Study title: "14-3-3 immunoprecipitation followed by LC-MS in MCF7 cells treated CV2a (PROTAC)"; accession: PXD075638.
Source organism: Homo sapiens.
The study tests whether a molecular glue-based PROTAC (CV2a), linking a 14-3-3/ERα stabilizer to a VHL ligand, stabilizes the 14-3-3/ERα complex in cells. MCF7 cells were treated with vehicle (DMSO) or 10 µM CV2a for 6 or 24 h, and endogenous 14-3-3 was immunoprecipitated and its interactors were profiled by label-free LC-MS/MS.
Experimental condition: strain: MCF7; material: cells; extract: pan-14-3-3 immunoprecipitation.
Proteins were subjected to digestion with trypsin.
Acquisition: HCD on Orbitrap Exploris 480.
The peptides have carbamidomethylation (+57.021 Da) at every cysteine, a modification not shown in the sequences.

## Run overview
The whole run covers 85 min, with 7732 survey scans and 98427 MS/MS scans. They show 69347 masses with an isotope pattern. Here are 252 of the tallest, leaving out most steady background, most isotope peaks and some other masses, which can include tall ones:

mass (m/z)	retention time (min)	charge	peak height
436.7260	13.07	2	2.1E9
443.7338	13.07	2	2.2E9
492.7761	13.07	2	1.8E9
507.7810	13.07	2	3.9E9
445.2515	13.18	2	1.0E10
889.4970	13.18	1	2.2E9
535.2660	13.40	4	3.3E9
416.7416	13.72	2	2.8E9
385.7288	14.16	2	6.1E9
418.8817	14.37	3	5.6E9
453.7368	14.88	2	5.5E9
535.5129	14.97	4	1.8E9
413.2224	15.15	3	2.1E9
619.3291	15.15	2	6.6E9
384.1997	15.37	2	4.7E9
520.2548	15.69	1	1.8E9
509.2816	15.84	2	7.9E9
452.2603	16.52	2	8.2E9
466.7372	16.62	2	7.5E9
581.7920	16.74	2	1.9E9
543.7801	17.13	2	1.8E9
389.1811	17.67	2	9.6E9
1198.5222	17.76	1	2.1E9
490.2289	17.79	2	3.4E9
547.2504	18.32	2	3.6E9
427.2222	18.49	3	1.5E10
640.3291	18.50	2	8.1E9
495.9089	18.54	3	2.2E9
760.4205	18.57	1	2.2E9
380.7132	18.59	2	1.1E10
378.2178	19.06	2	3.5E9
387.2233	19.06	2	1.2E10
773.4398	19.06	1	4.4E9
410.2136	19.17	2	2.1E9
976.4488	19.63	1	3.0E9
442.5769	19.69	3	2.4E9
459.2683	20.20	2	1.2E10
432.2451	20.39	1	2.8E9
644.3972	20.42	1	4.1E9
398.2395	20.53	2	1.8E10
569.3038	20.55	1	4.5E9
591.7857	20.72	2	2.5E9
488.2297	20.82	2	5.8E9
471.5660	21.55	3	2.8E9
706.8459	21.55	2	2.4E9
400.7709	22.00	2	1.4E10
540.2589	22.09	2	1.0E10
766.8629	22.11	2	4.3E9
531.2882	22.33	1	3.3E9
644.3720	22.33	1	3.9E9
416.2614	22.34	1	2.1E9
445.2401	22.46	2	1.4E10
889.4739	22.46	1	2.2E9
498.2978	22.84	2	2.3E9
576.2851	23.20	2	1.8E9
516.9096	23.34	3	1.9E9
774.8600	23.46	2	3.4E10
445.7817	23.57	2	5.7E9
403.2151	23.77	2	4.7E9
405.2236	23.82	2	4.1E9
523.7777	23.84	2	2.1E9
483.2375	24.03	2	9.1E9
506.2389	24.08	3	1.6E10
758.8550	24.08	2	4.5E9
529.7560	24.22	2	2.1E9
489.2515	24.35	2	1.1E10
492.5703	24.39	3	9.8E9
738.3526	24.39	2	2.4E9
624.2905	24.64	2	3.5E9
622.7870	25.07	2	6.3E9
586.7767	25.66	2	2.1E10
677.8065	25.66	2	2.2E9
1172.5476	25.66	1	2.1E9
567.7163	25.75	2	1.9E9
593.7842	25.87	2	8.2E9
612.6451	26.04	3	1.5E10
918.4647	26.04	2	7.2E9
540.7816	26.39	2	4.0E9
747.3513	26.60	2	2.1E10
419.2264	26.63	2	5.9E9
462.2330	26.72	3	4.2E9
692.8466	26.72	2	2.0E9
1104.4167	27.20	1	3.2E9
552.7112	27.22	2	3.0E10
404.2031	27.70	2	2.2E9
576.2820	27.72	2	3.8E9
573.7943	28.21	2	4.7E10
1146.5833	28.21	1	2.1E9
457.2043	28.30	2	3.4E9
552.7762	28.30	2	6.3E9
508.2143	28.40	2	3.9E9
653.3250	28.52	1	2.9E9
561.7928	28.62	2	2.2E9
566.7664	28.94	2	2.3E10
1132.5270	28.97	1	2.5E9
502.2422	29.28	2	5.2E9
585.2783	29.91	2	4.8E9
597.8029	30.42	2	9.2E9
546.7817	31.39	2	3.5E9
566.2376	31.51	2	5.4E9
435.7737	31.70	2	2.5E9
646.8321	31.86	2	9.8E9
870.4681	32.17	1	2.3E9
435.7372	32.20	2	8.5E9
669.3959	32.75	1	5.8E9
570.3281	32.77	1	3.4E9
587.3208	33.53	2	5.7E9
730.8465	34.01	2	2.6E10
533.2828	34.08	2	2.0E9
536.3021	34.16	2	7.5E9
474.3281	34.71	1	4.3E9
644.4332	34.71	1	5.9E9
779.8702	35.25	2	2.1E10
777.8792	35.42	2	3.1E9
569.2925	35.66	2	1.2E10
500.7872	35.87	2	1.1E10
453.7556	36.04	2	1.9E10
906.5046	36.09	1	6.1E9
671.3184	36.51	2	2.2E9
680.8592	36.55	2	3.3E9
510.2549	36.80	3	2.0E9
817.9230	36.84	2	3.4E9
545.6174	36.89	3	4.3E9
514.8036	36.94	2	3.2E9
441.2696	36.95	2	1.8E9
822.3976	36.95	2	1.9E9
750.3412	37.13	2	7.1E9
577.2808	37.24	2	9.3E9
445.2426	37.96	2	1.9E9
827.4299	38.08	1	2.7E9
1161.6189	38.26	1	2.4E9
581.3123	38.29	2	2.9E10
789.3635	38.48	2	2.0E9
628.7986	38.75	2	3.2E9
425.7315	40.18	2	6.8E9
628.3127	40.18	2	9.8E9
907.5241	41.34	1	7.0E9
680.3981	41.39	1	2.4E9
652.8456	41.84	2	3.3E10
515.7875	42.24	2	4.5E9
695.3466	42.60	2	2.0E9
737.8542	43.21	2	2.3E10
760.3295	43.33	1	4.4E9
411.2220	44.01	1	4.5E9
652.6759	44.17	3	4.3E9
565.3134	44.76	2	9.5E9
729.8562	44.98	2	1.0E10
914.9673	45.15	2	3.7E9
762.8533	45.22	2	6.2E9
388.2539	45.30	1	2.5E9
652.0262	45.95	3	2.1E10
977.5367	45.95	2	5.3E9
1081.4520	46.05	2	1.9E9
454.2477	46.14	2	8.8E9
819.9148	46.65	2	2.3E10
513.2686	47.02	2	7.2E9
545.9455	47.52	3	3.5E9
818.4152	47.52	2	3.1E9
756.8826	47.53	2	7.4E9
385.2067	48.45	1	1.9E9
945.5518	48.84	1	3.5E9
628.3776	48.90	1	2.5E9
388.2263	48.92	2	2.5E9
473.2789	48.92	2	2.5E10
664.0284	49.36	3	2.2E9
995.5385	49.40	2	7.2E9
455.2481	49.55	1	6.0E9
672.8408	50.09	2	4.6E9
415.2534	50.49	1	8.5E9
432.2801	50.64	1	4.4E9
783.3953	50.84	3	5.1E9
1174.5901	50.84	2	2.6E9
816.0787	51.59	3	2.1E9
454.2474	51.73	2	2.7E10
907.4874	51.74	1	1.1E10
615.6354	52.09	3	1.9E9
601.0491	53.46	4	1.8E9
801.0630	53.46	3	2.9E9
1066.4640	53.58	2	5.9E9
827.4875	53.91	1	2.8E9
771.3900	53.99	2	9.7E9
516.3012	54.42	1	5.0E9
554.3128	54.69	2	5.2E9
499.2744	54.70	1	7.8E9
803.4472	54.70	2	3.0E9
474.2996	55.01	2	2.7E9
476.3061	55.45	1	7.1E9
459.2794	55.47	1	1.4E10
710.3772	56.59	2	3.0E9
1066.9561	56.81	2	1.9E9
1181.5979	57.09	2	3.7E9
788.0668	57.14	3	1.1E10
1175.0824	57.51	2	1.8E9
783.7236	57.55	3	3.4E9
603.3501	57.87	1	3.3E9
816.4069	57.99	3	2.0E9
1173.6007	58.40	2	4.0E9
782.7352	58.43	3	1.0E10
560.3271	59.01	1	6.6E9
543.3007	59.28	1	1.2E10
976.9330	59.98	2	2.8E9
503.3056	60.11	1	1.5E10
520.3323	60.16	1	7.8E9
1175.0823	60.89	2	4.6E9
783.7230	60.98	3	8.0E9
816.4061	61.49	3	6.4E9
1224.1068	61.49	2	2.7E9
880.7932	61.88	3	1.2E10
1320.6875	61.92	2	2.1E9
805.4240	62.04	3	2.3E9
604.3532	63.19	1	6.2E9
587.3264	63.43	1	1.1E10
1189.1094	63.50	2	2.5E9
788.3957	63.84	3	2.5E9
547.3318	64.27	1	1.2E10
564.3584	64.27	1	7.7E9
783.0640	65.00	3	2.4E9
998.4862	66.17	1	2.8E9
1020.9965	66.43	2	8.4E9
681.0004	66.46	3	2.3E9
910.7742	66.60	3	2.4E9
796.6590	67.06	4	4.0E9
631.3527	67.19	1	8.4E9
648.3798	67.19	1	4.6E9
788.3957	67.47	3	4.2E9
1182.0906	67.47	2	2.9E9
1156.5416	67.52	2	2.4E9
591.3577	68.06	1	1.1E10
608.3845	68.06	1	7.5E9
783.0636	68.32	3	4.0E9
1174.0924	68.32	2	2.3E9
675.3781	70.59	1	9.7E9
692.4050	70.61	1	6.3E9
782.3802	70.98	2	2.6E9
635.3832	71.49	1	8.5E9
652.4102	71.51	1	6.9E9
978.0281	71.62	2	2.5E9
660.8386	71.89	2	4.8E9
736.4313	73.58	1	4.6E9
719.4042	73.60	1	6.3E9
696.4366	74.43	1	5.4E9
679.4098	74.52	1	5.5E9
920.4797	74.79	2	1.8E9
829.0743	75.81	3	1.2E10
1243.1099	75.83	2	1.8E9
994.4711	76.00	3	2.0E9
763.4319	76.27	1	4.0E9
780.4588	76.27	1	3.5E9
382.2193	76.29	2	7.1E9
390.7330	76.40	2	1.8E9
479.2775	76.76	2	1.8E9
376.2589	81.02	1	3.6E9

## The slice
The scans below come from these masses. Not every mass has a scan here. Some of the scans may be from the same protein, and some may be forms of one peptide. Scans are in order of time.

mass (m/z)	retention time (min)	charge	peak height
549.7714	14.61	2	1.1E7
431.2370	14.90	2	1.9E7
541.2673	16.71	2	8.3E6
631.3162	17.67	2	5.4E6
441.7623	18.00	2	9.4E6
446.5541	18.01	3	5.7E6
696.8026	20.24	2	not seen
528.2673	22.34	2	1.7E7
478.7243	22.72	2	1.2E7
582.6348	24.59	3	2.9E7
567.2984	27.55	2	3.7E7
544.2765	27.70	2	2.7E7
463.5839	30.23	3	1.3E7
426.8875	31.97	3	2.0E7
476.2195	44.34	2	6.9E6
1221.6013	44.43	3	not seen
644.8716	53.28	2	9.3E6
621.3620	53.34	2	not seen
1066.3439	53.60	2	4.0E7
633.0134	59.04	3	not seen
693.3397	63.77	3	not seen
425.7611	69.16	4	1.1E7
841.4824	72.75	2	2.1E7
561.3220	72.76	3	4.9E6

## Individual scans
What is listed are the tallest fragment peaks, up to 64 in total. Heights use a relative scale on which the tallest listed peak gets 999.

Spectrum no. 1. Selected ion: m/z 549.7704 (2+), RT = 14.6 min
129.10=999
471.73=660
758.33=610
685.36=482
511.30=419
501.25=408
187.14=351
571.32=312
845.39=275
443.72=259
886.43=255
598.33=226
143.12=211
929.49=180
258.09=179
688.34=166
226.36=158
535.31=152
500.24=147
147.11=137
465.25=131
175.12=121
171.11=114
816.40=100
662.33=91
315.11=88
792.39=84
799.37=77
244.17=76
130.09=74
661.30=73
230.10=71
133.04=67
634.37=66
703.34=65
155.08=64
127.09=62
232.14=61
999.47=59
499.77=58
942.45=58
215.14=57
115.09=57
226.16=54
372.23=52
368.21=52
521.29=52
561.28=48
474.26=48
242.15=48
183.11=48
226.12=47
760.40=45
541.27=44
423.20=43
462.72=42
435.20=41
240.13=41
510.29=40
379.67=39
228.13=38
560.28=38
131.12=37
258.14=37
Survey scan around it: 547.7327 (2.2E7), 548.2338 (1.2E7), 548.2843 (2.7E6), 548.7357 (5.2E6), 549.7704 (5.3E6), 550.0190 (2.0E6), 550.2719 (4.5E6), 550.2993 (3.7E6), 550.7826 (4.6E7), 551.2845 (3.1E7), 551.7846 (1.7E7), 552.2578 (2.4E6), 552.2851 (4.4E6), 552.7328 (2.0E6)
Interpreted peaks: y1 +R = 175.12, y5 = 511.30, y6 +S = 598.33, y7 +S = 685.36, y8 +C = 845.39, y8 2+ = 423.20, y9 +P = 942.45, y9 2+ = 471.73, y10 +G = 999.47, y10 2+ = 500.24, y9-H2O 2+ = 462.72, a2 = 129.10, a3 = 226.16, PAA internal = 240.13, GPC internal = 315.11, imm. C(cam) = 133.04
Top hit: VGPCSSPPAAR (prob. 99%)

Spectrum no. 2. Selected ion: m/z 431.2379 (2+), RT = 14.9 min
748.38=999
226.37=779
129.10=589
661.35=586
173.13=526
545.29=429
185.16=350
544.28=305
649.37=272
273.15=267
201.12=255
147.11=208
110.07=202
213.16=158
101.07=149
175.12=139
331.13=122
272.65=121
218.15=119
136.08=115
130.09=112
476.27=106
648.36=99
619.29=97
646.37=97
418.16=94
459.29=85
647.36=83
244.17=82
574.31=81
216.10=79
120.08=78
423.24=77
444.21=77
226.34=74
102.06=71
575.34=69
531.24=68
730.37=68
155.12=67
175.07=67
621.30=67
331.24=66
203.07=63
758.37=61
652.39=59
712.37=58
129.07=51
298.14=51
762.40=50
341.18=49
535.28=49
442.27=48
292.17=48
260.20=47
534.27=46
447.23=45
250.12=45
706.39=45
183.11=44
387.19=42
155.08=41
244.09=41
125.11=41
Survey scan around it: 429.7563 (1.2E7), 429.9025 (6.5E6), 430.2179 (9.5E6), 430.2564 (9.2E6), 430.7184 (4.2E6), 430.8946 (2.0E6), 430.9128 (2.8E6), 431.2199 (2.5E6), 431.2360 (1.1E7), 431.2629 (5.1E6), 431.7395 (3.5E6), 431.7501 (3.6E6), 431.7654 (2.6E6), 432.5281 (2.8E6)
Interpreted peaks: y1 +K = 147.11, y2 +A = 218.15, y3 +I = 331.24, y4 +Q = 459.29, y5 +D = 574.31, y6 +S = 661.35, y7 +S = 748.38, b2 +LS = 201.12, b5 +SDQ = 531.24, y1-H2O = 129.10, y1-NH3 = 130.09, y4-NH3 = 442.27, y7-H2O = 730.37, b2-H2O = 183.11, a2 = 173.13, SDQ internal = 331.13, SSDQ internal = 418.16, SDQI internal = 444.21, imm. Q = 101.07
Top hit: LSSDQIAK (prob. 99%)

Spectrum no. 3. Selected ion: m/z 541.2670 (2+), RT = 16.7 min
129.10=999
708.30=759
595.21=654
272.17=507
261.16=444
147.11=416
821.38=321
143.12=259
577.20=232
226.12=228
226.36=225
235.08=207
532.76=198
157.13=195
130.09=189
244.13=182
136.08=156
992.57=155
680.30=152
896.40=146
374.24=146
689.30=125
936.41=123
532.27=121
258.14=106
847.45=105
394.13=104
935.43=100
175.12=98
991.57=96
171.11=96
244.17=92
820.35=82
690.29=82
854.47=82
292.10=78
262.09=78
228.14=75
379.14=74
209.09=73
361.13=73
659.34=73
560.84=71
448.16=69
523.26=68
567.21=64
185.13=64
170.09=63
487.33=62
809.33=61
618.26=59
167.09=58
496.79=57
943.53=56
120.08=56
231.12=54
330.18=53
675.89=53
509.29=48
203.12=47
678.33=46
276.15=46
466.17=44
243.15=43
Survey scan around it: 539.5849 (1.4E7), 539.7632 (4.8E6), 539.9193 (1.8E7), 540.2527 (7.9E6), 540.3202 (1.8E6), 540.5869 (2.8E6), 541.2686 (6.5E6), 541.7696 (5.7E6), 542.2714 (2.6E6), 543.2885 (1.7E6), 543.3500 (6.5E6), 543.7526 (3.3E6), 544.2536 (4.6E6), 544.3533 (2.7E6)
Interpreted peaks: y1 +K = 147.11, y2 +N = 261.16, y3 +L = 374.24, y4 +I = 487.33, y8 = 847.45, b2 +HN(-17.03) = 235.08, b3 +G = 292.10, b4 +S = 379.14, b5 +S = 466.17, b6 +E = 595.21, b7 +I = 708.30, b8 +L = 821.38, b9 +N = 935.43, y1-H2O = 129.10, y1-NH3 = 130.09, y2-H2O = 243.15, y2-NH3 = 244.13, b4-H2O = 361.13, b5-H2O = 448.16, b6-H2O = 577.20, a6 = 567.21, a7 = 680.30, precursor-H2O 2+ = 532.27, precursor-NH3 2+ = 532.76, LN internal = 228.14
Top hit: HN(-17.03)GSSEILNK (prob. 75%)

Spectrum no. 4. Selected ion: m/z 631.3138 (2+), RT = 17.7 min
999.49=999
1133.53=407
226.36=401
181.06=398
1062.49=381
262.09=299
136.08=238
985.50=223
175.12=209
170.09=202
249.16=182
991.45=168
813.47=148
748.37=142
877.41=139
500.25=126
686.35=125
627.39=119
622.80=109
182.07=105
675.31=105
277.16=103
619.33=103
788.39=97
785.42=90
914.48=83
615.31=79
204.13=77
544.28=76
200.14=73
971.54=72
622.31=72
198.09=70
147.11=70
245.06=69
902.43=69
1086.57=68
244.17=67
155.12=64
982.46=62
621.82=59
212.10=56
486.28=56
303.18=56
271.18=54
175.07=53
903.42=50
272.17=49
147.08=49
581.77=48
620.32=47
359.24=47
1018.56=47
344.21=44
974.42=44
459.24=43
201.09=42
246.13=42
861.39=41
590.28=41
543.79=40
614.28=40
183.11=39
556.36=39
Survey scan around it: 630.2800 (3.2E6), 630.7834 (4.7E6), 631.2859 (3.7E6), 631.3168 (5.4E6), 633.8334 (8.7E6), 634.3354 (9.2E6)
Interpreted peaks: y1 +R = 175.12, y3 +AL = 359.24, y5 +ME = 619.33, y6 +E = 748.37, y7 +E = 877.41, y8 +N = 991.45, y9 +A = 1062.49, y10 +A = 1133.53, b2 +KA = 200.14, b3 +A = 271.18, b9 = 974.42, b2-NH3 = 183.11, precursor-H2O 2+ = 622.31, precursor-NH3 2+ = 622.80
Top hit: KAANEEMEALR (prob. 99%)

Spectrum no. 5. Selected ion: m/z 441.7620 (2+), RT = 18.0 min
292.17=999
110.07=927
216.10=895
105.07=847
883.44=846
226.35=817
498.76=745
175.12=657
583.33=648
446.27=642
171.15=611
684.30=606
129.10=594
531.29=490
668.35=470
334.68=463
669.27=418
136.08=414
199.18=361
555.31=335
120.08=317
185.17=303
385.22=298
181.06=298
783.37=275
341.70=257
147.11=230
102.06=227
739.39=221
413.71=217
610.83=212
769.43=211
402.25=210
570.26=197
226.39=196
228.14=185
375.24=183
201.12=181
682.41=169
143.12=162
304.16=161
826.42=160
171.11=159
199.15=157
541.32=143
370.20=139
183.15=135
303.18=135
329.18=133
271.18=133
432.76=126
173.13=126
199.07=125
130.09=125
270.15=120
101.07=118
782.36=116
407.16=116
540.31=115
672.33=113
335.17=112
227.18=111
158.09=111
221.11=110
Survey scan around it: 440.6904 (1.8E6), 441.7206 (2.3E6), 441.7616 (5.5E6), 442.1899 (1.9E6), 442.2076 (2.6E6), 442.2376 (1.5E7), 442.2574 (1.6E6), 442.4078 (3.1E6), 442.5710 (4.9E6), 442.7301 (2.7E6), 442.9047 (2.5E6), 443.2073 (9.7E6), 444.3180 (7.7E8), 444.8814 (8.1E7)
Interpreted peaks: y1 +R = 175.12, y3 +LS = 375.24, y4 +A = 446.27, y5 +H = 583.33, y5 2+ = 292.17, y6 +V = 682.41, y6 2+ = 341.70, y7 +S = 769.43, y7 2+ = 385.22, b2 +LS = 201.12, y1-NH3 = 158.09, a2 = 173.13, precursor-H2O 2+ = 432.76, imm. H = 110.07
Top hit: LSVHALSR (prob. 99%)
Apparently also in the isolation window: SQLLGSAHEVQR, 3+, precursor 442.24. Ions: b2 = 216.10, y2 = 303.18, b3 = 329.18, y3 = 402.25, y4 = 531.29, y5 = 668.35, y6 = 739.39, y7 = 826.42, y8 = 883.44

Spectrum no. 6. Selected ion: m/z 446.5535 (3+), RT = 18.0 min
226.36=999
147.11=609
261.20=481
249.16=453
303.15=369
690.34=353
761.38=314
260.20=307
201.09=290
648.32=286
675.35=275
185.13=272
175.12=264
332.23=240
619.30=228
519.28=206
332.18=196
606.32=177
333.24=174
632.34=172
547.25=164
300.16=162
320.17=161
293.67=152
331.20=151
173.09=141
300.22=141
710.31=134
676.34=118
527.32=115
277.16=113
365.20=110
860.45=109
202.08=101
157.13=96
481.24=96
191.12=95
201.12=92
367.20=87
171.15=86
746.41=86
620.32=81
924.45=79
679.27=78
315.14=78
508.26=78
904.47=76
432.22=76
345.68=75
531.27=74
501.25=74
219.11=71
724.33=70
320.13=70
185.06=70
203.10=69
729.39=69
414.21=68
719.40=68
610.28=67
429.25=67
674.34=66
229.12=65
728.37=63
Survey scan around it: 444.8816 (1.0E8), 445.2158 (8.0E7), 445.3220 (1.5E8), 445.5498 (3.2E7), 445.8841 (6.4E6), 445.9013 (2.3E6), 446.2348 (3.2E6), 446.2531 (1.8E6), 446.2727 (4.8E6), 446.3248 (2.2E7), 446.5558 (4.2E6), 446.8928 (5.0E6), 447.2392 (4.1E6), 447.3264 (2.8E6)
Interpreted peaks: y1 +K = 147.11, y3 +GY = 367.20, y4 +N = 481.24, y5 +E = 610.28, y6 +N = 724.33, y8 +SI = 924.45, b2 +LY = 277.16, b3 +H = 414.21, b4 +S = 501.25, b6 +IN = 728.37, a2 = 249.16
Top hit: LYHSINENGYK (prob. 99%)

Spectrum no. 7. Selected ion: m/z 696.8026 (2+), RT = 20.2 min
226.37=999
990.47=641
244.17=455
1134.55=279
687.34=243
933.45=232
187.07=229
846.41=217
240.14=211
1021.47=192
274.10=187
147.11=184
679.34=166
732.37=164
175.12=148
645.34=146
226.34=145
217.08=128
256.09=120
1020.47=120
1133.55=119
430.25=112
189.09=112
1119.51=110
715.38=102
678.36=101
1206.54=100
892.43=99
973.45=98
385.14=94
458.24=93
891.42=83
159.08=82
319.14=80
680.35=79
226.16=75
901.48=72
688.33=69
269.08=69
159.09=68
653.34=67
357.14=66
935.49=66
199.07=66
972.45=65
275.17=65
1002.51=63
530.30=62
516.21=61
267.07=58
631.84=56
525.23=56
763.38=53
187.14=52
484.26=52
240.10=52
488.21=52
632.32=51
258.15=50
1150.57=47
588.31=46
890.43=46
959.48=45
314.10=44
Interpreted peaks: y1 +K = 147.11, y2 +P = 244.17, y3 +W = 430.25, y5 +GT = 588.31, y6 +G = 645.34, y7 +S = 732.37, y8 +N = 846.41, y9 +S = 933.45, y10 +G = 990.47, y11 +E = 1119.51, y12 +S = 1206.54, b2 +AD = 187.07, b3 +S = 274.10, y2-H2O = 226.16, y10-H2O = 972.45, y10-NH3 = 973.45, b3-H2O = 256.09, b4-H2O = 385.14, a2 = 159.08, SE-CO internal = 189.09, SE-H2O internal = 199.07, SE internal = 217.08, imm. W = 159.09
Top hit: ADSEGSNSGGTWPK (prob. 99%)

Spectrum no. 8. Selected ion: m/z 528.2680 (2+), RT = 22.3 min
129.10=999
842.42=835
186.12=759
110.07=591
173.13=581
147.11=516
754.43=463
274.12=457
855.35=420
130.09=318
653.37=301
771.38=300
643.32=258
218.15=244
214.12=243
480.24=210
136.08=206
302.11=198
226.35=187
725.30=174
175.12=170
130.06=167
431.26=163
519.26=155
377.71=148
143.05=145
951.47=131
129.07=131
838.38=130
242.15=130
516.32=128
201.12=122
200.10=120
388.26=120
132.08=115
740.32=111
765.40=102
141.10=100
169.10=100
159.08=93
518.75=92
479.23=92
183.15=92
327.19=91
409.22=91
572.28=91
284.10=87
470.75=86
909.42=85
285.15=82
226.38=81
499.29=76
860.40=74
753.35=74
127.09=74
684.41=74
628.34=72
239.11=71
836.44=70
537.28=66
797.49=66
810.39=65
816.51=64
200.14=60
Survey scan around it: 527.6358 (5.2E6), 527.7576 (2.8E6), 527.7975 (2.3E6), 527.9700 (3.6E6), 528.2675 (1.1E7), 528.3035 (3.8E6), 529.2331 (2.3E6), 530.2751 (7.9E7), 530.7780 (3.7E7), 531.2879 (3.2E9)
Interpreted peaks: y1 +K = 147.11, y2 +A = 218.15, y4 +GI = 388.26, y5 +Q = 516.32, y6 +H = 653.37, y6 2+ = 327.19, y7 +T = 754.43, y7 2+ = 377.71, y8 2+ +W = 470.75, b2 +DW = 302.11, b6 = 725.30, b7 +I = 838.38, b8 +A = 909.42, y1-H2O = 129.10, y1-NH3 = 130.09, y2-H2O = 200.14, y2-NH3 = 201.12, y5-NH3 = 499.29, b2-H2O = 284.10, a2 = 274.12, a7 = 810.39, precursor-H2O 2+ = 519.26, GIA internal = 242.15, imm. H = 110.07
Top hit: DWTHQGIAK (prob. 99%)

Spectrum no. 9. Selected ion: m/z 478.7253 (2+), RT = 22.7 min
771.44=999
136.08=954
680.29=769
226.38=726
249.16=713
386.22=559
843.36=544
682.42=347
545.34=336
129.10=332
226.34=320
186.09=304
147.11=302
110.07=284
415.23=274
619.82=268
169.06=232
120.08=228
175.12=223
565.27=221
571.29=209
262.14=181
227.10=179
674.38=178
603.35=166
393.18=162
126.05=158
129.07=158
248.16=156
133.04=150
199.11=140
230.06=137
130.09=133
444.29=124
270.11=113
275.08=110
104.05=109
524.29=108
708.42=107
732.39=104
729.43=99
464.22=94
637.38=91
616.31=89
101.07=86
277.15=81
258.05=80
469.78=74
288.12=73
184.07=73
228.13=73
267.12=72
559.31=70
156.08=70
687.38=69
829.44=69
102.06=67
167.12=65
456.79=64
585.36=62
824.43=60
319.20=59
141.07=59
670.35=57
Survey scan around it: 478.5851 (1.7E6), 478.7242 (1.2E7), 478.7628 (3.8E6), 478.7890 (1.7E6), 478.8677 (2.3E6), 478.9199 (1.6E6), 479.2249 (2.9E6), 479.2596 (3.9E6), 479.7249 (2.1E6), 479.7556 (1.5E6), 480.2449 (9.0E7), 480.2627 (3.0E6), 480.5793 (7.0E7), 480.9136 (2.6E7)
Interpreted peaks: y1 +K = 147.11, y2 +D = 262.14, y3 +M = 393.18, y4 +A = 464.22, y5 +T = 565.27, y6 +D = 680.29, y7 +Y = 843.36, b2 +LY = 277.15, y1-H2O = 129.10, y1-NH3 = 130.09, a2 = 249.16, DTA-H2O internal = 270.11, DTA internal = 288.12, imm. M = 104.05, imm. Y = 136.08
Top hit: LYDTAMDK (prob. 99%)

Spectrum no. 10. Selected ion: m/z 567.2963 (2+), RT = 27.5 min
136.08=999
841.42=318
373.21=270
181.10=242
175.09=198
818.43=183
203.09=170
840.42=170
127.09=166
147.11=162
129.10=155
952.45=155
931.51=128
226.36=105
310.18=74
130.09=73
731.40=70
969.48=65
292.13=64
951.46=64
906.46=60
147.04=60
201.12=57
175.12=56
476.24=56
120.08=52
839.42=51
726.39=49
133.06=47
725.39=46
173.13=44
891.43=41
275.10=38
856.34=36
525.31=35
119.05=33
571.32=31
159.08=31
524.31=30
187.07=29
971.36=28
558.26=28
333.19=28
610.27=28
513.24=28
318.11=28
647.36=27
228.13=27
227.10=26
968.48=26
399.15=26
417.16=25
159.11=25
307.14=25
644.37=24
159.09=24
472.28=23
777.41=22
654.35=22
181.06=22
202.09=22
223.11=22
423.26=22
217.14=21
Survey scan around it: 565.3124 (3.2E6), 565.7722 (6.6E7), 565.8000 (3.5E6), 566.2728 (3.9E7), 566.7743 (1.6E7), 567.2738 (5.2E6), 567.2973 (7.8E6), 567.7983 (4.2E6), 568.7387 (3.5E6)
Interpreted peaks: y1 +K = 147.11, y3 +PE = 373.21, y4 +V = 472.28, y6 +TA = 644.37, y7 +S = 731.40, y8 +S = 818.43, y9 +L = 931.51, b2 +AM = 203.09, y1-H2O = 129.10, y1-NH3 = 130.09, b10-H2O = 969.48, a2 = 175.09
Top hit: AMLSSTAVPEK (prob. 99%)

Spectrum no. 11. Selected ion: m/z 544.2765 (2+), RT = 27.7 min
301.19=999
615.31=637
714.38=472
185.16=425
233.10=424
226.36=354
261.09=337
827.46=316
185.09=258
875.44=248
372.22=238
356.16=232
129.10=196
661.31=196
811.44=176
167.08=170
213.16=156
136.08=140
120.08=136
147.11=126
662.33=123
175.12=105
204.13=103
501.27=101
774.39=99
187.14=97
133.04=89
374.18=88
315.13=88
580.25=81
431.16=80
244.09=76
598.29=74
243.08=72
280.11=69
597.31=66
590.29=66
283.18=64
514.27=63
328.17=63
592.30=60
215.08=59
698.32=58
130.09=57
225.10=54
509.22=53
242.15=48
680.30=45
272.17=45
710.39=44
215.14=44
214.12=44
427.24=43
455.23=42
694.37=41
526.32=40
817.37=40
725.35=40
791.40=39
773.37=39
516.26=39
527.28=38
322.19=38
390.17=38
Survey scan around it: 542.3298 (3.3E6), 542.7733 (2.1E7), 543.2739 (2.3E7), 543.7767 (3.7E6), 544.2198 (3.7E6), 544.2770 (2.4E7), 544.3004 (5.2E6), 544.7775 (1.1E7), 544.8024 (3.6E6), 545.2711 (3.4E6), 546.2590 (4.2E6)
Interpreted peaks: y1 +K = 147.11, y2 +G = 204.13, y3 +P = 301.19, y4 +A = 372.22, y5 +E = 501.27, y6 +N = 615.31, y7 +V = 714.38, y8 +L = 827.46, b2 +EM = 261.09, b3 +L = 374.18, y1-H2O = 129.10, y1-NH3 = 130.09, y3-H2O = 283.18, y6-NH3 = 598.29, b2-H2O = 243.08, b3-H2O = 356.16, b4-H2O = 455.23, b6-H2O = 698.32, a2 = 233.10, LV-CO internal = 185.16, LV internal = 213.16, VN internal = 214.12, NE internal = 244.09, NEA internal = 315.13
Top hit: EMLVNEAPGK (prob. 99%)

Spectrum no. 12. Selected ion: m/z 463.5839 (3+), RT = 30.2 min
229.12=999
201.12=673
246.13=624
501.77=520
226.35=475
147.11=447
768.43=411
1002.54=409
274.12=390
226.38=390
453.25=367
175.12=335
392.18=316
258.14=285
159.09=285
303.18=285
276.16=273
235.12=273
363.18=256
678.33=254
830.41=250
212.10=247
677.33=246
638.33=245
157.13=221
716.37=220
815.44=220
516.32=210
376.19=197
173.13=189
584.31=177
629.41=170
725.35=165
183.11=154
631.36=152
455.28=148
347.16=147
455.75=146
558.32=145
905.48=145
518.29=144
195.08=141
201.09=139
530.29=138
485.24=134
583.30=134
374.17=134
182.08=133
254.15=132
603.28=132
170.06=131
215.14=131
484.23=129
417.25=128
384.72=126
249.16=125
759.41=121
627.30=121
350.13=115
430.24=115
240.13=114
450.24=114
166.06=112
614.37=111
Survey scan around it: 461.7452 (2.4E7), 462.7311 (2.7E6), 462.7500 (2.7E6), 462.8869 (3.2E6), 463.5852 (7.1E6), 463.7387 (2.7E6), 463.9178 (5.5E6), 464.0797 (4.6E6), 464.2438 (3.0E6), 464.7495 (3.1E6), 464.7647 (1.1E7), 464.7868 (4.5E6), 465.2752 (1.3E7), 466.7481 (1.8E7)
Interpreted peaks: y1 +K = 147.11, y2 +E = 276.16, y4 +LE = 518.29, y5 +I = 631.36, y6 +H = 768.43, y6 2+ = 384.72, y7 +H = 905.48, y7 2+ = 453.25, y8 +P = 1002.54, y8 2+ = 501.77, y9 2+ +L = 558.32, y10 2+ +C = 638.33, b2 +LC = 274.12, y2-H2O = 258.14, a2 = 246.13
Top hit: LCLPHHILEEK (prob. 99%)

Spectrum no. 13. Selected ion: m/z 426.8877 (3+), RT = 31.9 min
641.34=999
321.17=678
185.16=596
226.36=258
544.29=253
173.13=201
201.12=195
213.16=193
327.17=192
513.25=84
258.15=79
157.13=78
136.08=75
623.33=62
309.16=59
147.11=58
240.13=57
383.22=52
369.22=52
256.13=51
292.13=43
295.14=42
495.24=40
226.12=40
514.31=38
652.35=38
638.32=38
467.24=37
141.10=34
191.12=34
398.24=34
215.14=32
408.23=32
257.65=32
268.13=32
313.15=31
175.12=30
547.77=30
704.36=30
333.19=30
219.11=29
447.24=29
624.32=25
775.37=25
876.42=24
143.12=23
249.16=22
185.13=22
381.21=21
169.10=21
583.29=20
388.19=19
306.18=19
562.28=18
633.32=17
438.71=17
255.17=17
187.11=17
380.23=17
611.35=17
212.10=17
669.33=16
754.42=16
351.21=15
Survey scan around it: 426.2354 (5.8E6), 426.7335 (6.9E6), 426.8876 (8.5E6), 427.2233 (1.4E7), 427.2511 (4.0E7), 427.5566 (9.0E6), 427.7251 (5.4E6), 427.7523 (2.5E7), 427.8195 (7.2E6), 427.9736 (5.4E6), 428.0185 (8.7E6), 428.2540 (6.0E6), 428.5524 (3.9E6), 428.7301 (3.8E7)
Interpreted peaks: y1 +K = 147.11, y6 = 638.32, y7 +H = 775.37, y7 2+ = 388.19, y8 +T = 876.42, y8 2+ = 438.71, y10 2+ +FA = 547.77, y11 2+ +A = 583.29, b2 +LA = 185.13, b6 = 641.34, b6 2+ = 321.17, b6-H2O = 623.33, a2 = 157.13
Top hit: LAFATHGTAFDK (prob. 99%)

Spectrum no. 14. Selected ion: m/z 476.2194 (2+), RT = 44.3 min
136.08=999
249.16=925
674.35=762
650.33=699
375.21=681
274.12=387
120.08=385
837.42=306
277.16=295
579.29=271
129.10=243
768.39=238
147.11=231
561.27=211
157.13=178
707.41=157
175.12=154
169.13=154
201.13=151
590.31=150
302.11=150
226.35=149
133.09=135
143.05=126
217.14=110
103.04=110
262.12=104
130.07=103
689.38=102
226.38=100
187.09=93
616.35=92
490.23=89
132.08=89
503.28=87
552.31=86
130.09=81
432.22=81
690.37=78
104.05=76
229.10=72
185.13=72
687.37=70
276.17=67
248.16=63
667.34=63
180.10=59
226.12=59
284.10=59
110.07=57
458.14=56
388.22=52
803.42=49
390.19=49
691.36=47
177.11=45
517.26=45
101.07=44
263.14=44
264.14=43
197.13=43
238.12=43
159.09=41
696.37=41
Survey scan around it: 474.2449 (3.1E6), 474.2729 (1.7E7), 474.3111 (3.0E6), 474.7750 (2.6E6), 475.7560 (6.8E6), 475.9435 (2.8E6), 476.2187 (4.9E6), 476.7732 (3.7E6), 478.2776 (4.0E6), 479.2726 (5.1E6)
Interpreted peaks: y1 +R = 175.12, y3 +QE = 432.22, y4 +F = 579.29, y5 +A = 650.33, b2 +DW = 302.11, a2 = 274.12, imm. Q = 101.07, imm. F = 120.08, imm. W = 159.09
Top hit: DWAFQER (prob. 90%)

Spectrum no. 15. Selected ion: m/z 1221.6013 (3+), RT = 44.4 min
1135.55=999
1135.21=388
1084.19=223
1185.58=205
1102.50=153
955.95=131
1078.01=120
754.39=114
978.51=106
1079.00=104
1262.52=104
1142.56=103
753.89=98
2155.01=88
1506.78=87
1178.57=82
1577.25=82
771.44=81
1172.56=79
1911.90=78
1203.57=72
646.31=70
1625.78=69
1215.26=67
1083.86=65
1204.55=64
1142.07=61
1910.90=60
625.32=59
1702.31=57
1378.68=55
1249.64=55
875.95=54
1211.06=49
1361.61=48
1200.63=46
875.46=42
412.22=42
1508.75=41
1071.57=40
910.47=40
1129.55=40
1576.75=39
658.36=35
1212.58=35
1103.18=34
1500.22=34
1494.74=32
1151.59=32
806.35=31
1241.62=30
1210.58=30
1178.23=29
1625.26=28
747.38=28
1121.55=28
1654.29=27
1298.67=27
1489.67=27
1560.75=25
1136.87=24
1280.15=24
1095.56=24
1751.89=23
Interpreted peaks: y6 = 646.31, y7 +C = 806.35, y10 +PQA = 1102.50, y11 +C = 1262.52, y12 +V = 1361.61, y13 +Q = 1489.67, y18 = 1910.90, y18 2+ = 955.95, y20 +PF = 2155.01, y20 2+ = 1078.01, y21 2+ +K = 1142.07, y22 2+ +H = 1210.58, y30 2+ = 1576.75, y31 2+ +P = 1625.26, y33 2+ +PG = 1702.31, y33 3+ = 1135.21, y34 3+ +E = 1178.23, b4 = 412.22, b13 = 1241.62, b14 +H = 1378.68, b15 +K = 1506.78, b15 2+ = 753.89, b17 2+ +PF = 875.95, b25 2+ = 1280.15, precursor-NH3 3+ = 1215.26, b15 2+ isotope = 754.39, y33 3+ isotope = 1135.55, y34 3+ isotope = 1178.57, y30 2+ isotope = 1577.25, y18 isotope = 1911.90
Top hit: KEPGPPGGSSSFLHKPFPGGPLQVCPQACPSASER via the M+2 peak (prob. 90%)

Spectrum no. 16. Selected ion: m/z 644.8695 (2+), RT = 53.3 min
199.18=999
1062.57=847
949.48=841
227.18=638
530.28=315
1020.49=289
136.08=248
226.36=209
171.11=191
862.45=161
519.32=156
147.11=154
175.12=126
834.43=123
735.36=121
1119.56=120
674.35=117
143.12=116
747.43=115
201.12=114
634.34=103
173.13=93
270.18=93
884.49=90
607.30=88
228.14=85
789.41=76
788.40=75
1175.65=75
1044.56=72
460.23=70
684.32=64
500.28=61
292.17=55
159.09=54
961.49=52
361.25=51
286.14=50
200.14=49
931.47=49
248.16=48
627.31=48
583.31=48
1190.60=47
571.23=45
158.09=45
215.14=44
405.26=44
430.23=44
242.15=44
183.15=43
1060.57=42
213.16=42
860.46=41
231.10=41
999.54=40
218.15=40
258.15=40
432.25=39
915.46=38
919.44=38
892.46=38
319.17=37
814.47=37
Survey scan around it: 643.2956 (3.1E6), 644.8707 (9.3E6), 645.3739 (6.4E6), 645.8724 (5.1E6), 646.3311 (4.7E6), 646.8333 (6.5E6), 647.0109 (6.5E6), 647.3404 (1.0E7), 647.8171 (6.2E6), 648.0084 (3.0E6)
Interpreted peaks: y1 +K = 147.11, y2 +T = 248.16, y3 +I = 361.25, y5 +GT = 519.32, y6 +D = 634.34, y7 +I = 747.43, y8 +D = 862.45, y9 +S = 949.48, y10 +I = 1062.57, y11 +I = 1175.65, b2 +II = 227.18, y9-H2O = 931.47, y10-H2O = 1044.56, a2 = 199.18, IS-CO internal = 173.13, IS internal = 201.12, TI internal = 215.14, IDG internal = 286.14
Top hit: IIISDIDGTITK (prob. 99%)

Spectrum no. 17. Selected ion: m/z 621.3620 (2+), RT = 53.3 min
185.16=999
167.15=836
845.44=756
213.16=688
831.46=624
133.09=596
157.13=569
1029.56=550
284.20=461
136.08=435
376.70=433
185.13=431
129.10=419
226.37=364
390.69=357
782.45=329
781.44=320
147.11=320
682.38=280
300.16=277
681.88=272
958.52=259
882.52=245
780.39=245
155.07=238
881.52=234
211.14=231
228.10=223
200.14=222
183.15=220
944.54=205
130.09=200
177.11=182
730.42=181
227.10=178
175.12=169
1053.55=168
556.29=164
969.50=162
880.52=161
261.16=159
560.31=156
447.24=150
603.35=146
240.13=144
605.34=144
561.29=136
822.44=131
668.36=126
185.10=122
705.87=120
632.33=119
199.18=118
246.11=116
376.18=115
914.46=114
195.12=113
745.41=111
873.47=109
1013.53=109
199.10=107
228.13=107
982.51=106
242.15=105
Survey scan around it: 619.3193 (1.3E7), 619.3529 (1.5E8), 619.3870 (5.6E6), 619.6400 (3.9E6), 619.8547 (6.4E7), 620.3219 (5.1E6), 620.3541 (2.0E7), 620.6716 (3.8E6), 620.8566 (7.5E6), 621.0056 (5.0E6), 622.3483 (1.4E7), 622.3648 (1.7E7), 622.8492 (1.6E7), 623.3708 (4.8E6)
Interpreted peaks: y1 +K = 147.11, y2 +N = 261.16, y3 +D = 376.18, y5 +AL = 560.31, y7 +GI = 730.42, y8 +N(+0.98) = 845.44, y9 +I = 958.52, y10 +A = 1029.56, b2 +IV = 213.16, b3 +A = 284.20, y1-H2O = 129.10, y1-NH3 = 130.09, a2 = 185.16, GIA internal = 242.15, AIN(+0.98) internal = 300.16
Top hit: IVAIN(+0.98)GIALDNK (prob. 99%)

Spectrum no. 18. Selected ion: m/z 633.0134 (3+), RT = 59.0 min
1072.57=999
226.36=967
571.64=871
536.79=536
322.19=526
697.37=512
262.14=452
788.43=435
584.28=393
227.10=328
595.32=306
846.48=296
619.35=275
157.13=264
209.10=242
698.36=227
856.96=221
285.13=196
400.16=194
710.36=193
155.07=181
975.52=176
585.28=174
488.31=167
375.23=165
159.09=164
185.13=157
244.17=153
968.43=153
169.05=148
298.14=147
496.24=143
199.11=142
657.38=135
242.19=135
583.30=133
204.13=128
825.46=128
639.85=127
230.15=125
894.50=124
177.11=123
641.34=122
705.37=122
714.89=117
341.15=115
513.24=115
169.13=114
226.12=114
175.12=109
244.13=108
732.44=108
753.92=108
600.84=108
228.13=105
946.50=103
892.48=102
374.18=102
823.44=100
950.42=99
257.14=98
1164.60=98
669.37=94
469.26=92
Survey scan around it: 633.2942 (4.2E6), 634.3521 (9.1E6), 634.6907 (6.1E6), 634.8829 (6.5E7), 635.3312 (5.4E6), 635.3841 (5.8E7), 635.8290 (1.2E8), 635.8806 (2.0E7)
Interpreted peaks: y2 +DK = 262.14, y3 +L = 375.23, y4 +L = 488.31, y5 +M = 619.35, y6 +I = 732.44, y7 +N = 846.48, y8 +E = 975.52, y9 +P = 1072.57, y9 2+ = 536.79, y10 2+ +K = 600.84, y11 2+ +L = 657.38, y12 2+ +D = 714.89, y13 2+ +F = 788.43, y14 2+ +H = 856.96, y14 3+ = 571.64, y15 2+ +A = 892.48, y15 3+ = 595.32, b2 +IA = 185.13, b3 +H = 322.19, b4 +F = 469.26, b5 +D = 584.28, b6 +L = 697.37, b7 +K = 825.46, b10 2+ +PEN = 583.30, b11 2+ +I = 639.85, b12 2+ +M = 705.37, y2-H2O = 244.13, a2 = 157.13, a6 = 669.37, PE-CO internal = 199.11, AH internal = 209.10, PE internal = 227.10, NI internal = 228.13, LK internal = 242.19, HF-CO internal = 257.14, HF internal = 285.13, PEN internal = 341.15, HFD internal = 400.16, HFDL internal = 513.24
Top hit: IAHFDLKPENIMLLDK (prob. 99%)

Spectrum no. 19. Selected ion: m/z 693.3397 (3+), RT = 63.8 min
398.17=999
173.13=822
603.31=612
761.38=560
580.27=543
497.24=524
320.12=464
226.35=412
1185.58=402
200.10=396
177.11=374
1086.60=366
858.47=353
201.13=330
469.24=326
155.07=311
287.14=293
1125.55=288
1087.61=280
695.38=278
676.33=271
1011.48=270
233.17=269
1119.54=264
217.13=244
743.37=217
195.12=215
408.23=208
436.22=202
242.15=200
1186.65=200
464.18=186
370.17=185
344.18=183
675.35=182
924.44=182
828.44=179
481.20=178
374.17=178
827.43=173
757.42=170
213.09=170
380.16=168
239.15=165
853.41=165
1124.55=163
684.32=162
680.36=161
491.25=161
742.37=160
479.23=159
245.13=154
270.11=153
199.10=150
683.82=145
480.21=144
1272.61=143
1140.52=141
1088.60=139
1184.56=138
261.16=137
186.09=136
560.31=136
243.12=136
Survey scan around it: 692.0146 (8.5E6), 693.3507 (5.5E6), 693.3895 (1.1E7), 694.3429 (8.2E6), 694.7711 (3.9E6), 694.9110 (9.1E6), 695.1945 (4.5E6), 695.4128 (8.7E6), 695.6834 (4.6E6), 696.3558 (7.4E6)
Interpreted peaks: -
Top hit: no reliable match

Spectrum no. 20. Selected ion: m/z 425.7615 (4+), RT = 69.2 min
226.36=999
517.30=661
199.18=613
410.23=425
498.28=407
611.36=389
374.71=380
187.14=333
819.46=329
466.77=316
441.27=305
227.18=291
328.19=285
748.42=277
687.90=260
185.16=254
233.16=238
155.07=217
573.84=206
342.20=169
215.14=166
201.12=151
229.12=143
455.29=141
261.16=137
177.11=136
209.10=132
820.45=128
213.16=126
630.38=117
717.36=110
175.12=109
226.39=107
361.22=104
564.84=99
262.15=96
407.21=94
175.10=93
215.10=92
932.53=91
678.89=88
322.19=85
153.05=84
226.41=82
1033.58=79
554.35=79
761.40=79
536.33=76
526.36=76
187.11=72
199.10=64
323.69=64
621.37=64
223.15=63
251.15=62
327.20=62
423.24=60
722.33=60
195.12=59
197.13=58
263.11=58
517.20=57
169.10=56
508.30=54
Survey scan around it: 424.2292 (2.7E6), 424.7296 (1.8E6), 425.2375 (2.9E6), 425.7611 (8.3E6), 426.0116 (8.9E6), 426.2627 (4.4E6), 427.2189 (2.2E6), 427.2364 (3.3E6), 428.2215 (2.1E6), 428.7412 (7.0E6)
Interpreted peaks: y1 +R = 175.12, y2 +S = 262.15, y3 +V = 361.22, y4 +H = 498.28, y5 +L = 611.36, y6 +H = 748.42, y6 2+ = 374.71, y7 +A = 819.46, y7 2+ = 410.23, y8 +L = 932.53, y8 2+ = 466.77, y9 +T = 1033.58, y9 2+ = 517.30, y10 2+ +L = 573.84, y11 2+ +L = 630.38, y12 2+ +D = 687.90, b2 +IL = 227.18, b4 +VD = 441.27, b5 +L = 554.35, y9-H2O 2+ = 508.30, y10-H2O 2+ = 564.84, y11-H2O 2+ = 621.37, y12-H2O 2+ = 678.89, b10-H2O 2+ = 536.33, a2 = 199.18, a5 = 526.36, VS-H2O internal = 169.10, LV-CO internal = 185.16, VS internal = 187.11, LT-CO internal = 187.14, LT-H2O internal = 197.13, DL-CO internal = 201.12, AH internal = 209.10, LV internal = 213.16, VD internal = 215.10, LT internal = 215.14, HL-CO internal = 223.15, DL internal = 229.12, HL internal = 251.15, LAH internal = 322.19, LVD internal = 328.19, DLL internal = 342.20, TLAH internal = 423.24
Top hit: ILVDLLTLAHLHVSR (prob. 99%)

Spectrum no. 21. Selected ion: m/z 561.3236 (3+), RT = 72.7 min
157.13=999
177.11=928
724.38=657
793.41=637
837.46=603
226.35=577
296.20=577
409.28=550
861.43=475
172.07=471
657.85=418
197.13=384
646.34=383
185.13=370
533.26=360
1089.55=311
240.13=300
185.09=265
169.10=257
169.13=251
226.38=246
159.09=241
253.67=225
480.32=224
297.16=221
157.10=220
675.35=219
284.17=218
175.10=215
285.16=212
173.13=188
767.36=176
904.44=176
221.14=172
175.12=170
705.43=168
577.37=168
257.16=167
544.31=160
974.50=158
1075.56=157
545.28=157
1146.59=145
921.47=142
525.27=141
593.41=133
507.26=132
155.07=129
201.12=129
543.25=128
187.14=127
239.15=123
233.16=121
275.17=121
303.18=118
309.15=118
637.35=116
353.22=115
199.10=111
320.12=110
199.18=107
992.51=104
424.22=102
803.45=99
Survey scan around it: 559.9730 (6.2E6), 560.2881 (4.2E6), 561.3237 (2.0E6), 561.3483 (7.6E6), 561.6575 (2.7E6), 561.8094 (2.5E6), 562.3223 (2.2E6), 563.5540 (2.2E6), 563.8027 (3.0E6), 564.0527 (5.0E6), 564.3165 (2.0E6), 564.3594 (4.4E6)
Interpreted peaks: y2 +QK = 275.17, y4 +EE = 533.26, y5 +L = 646.34, y6 +F = 793.41, y7 +Q = 921.47, y8 +A = 992.51, y9 +P = 1089.55, y9 2+ = 545.28, b2 +LA = 185.13, b5 +PVV = 480.32, b6 +I = 593.41, y2-H2O = 257.16, y7-NH3 = 904.44, y8-H2O = 974.50, a2 = 157.13, PVV internal = 296.20, PAQ internal = 297.16, PVVI internal = 409.28, PVVIPA internal = 577.37
Top hit: LAPVVIPAQFLEEQK (prob. 99%)

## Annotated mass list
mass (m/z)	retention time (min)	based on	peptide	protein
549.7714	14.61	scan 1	VGPCSSPPAAR	DLG5
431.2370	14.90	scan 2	LSSDQIAK	LPIN2
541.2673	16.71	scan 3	HN(-17.03)GSSEILNK (uncertain)	DLG5, if the peptide is right
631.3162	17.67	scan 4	KAANEEMEALR	DLG5
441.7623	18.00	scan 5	LSVHALSR	DNAJC13
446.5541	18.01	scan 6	LYHSINENGYK	LPIN2
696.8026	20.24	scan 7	ADSEGSNSGGTWPK	DLG5
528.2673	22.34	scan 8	DWTHQGIAK	LPIN2 (or a close relative)
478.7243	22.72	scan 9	LYDTAMDK	DLG5
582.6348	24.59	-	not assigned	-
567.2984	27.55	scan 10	AMLSSTAVPEK	DLG5
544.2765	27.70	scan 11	EMLVNEAPGK	DLG5
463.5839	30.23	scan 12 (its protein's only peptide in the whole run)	LCLPHHILEEK	LRCH1 (rests on one peptide)
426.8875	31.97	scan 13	LAFATHGTAFDK	DLG5
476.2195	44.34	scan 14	DWAFQER	DLG5
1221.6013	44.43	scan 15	KEPGPPGGSSSFLHKPFPGGPLQVCPQACPSASER via the M+2 peak	DLG5
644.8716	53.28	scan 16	IIISDIDGTITK	LPIN2
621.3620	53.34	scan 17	IVAIN(+0.98)GIALDNK	DLG5
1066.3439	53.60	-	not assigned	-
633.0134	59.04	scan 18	IAHFDLKPENIMLLDK	DAPK3 (or a close relative)
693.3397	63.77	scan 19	not assigned	-
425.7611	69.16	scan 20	ILVDLLTLAHLHVSR	DNAJC13
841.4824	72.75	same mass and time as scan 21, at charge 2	LAPVVIPAQFLEEQK	DLG5
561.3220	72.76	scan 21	LAPVVIPAQFLEEQK	DLG5

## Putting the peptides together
- Scans 1, 4, 7, 9, 10, 11, 13, 14, 15, 17 and 21: 11 peptides of Disks large homolog 5 (DLG5, Q8TDM6). These scans cover residues 167-178, 302-309, 468-478, 524-530, 761-772, 856-890, 936-960, 1123-1137, 1204-1214 and 1754-1763 of its 1919 residues. Scan 3 may belong here too.
- Scans 2, 6, 8 and 16: 4 peptides of Phosphatidate phosphatase LPIN2 (LPIN2, Q92539). These scans cover residues 641-648, 685-696 and 710-729 of its 896 residues. 1 of the peptides could also come from a close relative.
- Scans 5 and 20: 2 peptides of DnaJ homolog subfamily C member 13 (DNAJC13, O75165). These scans cover residues 938-952 and 1581-1588 of its 2243 residues.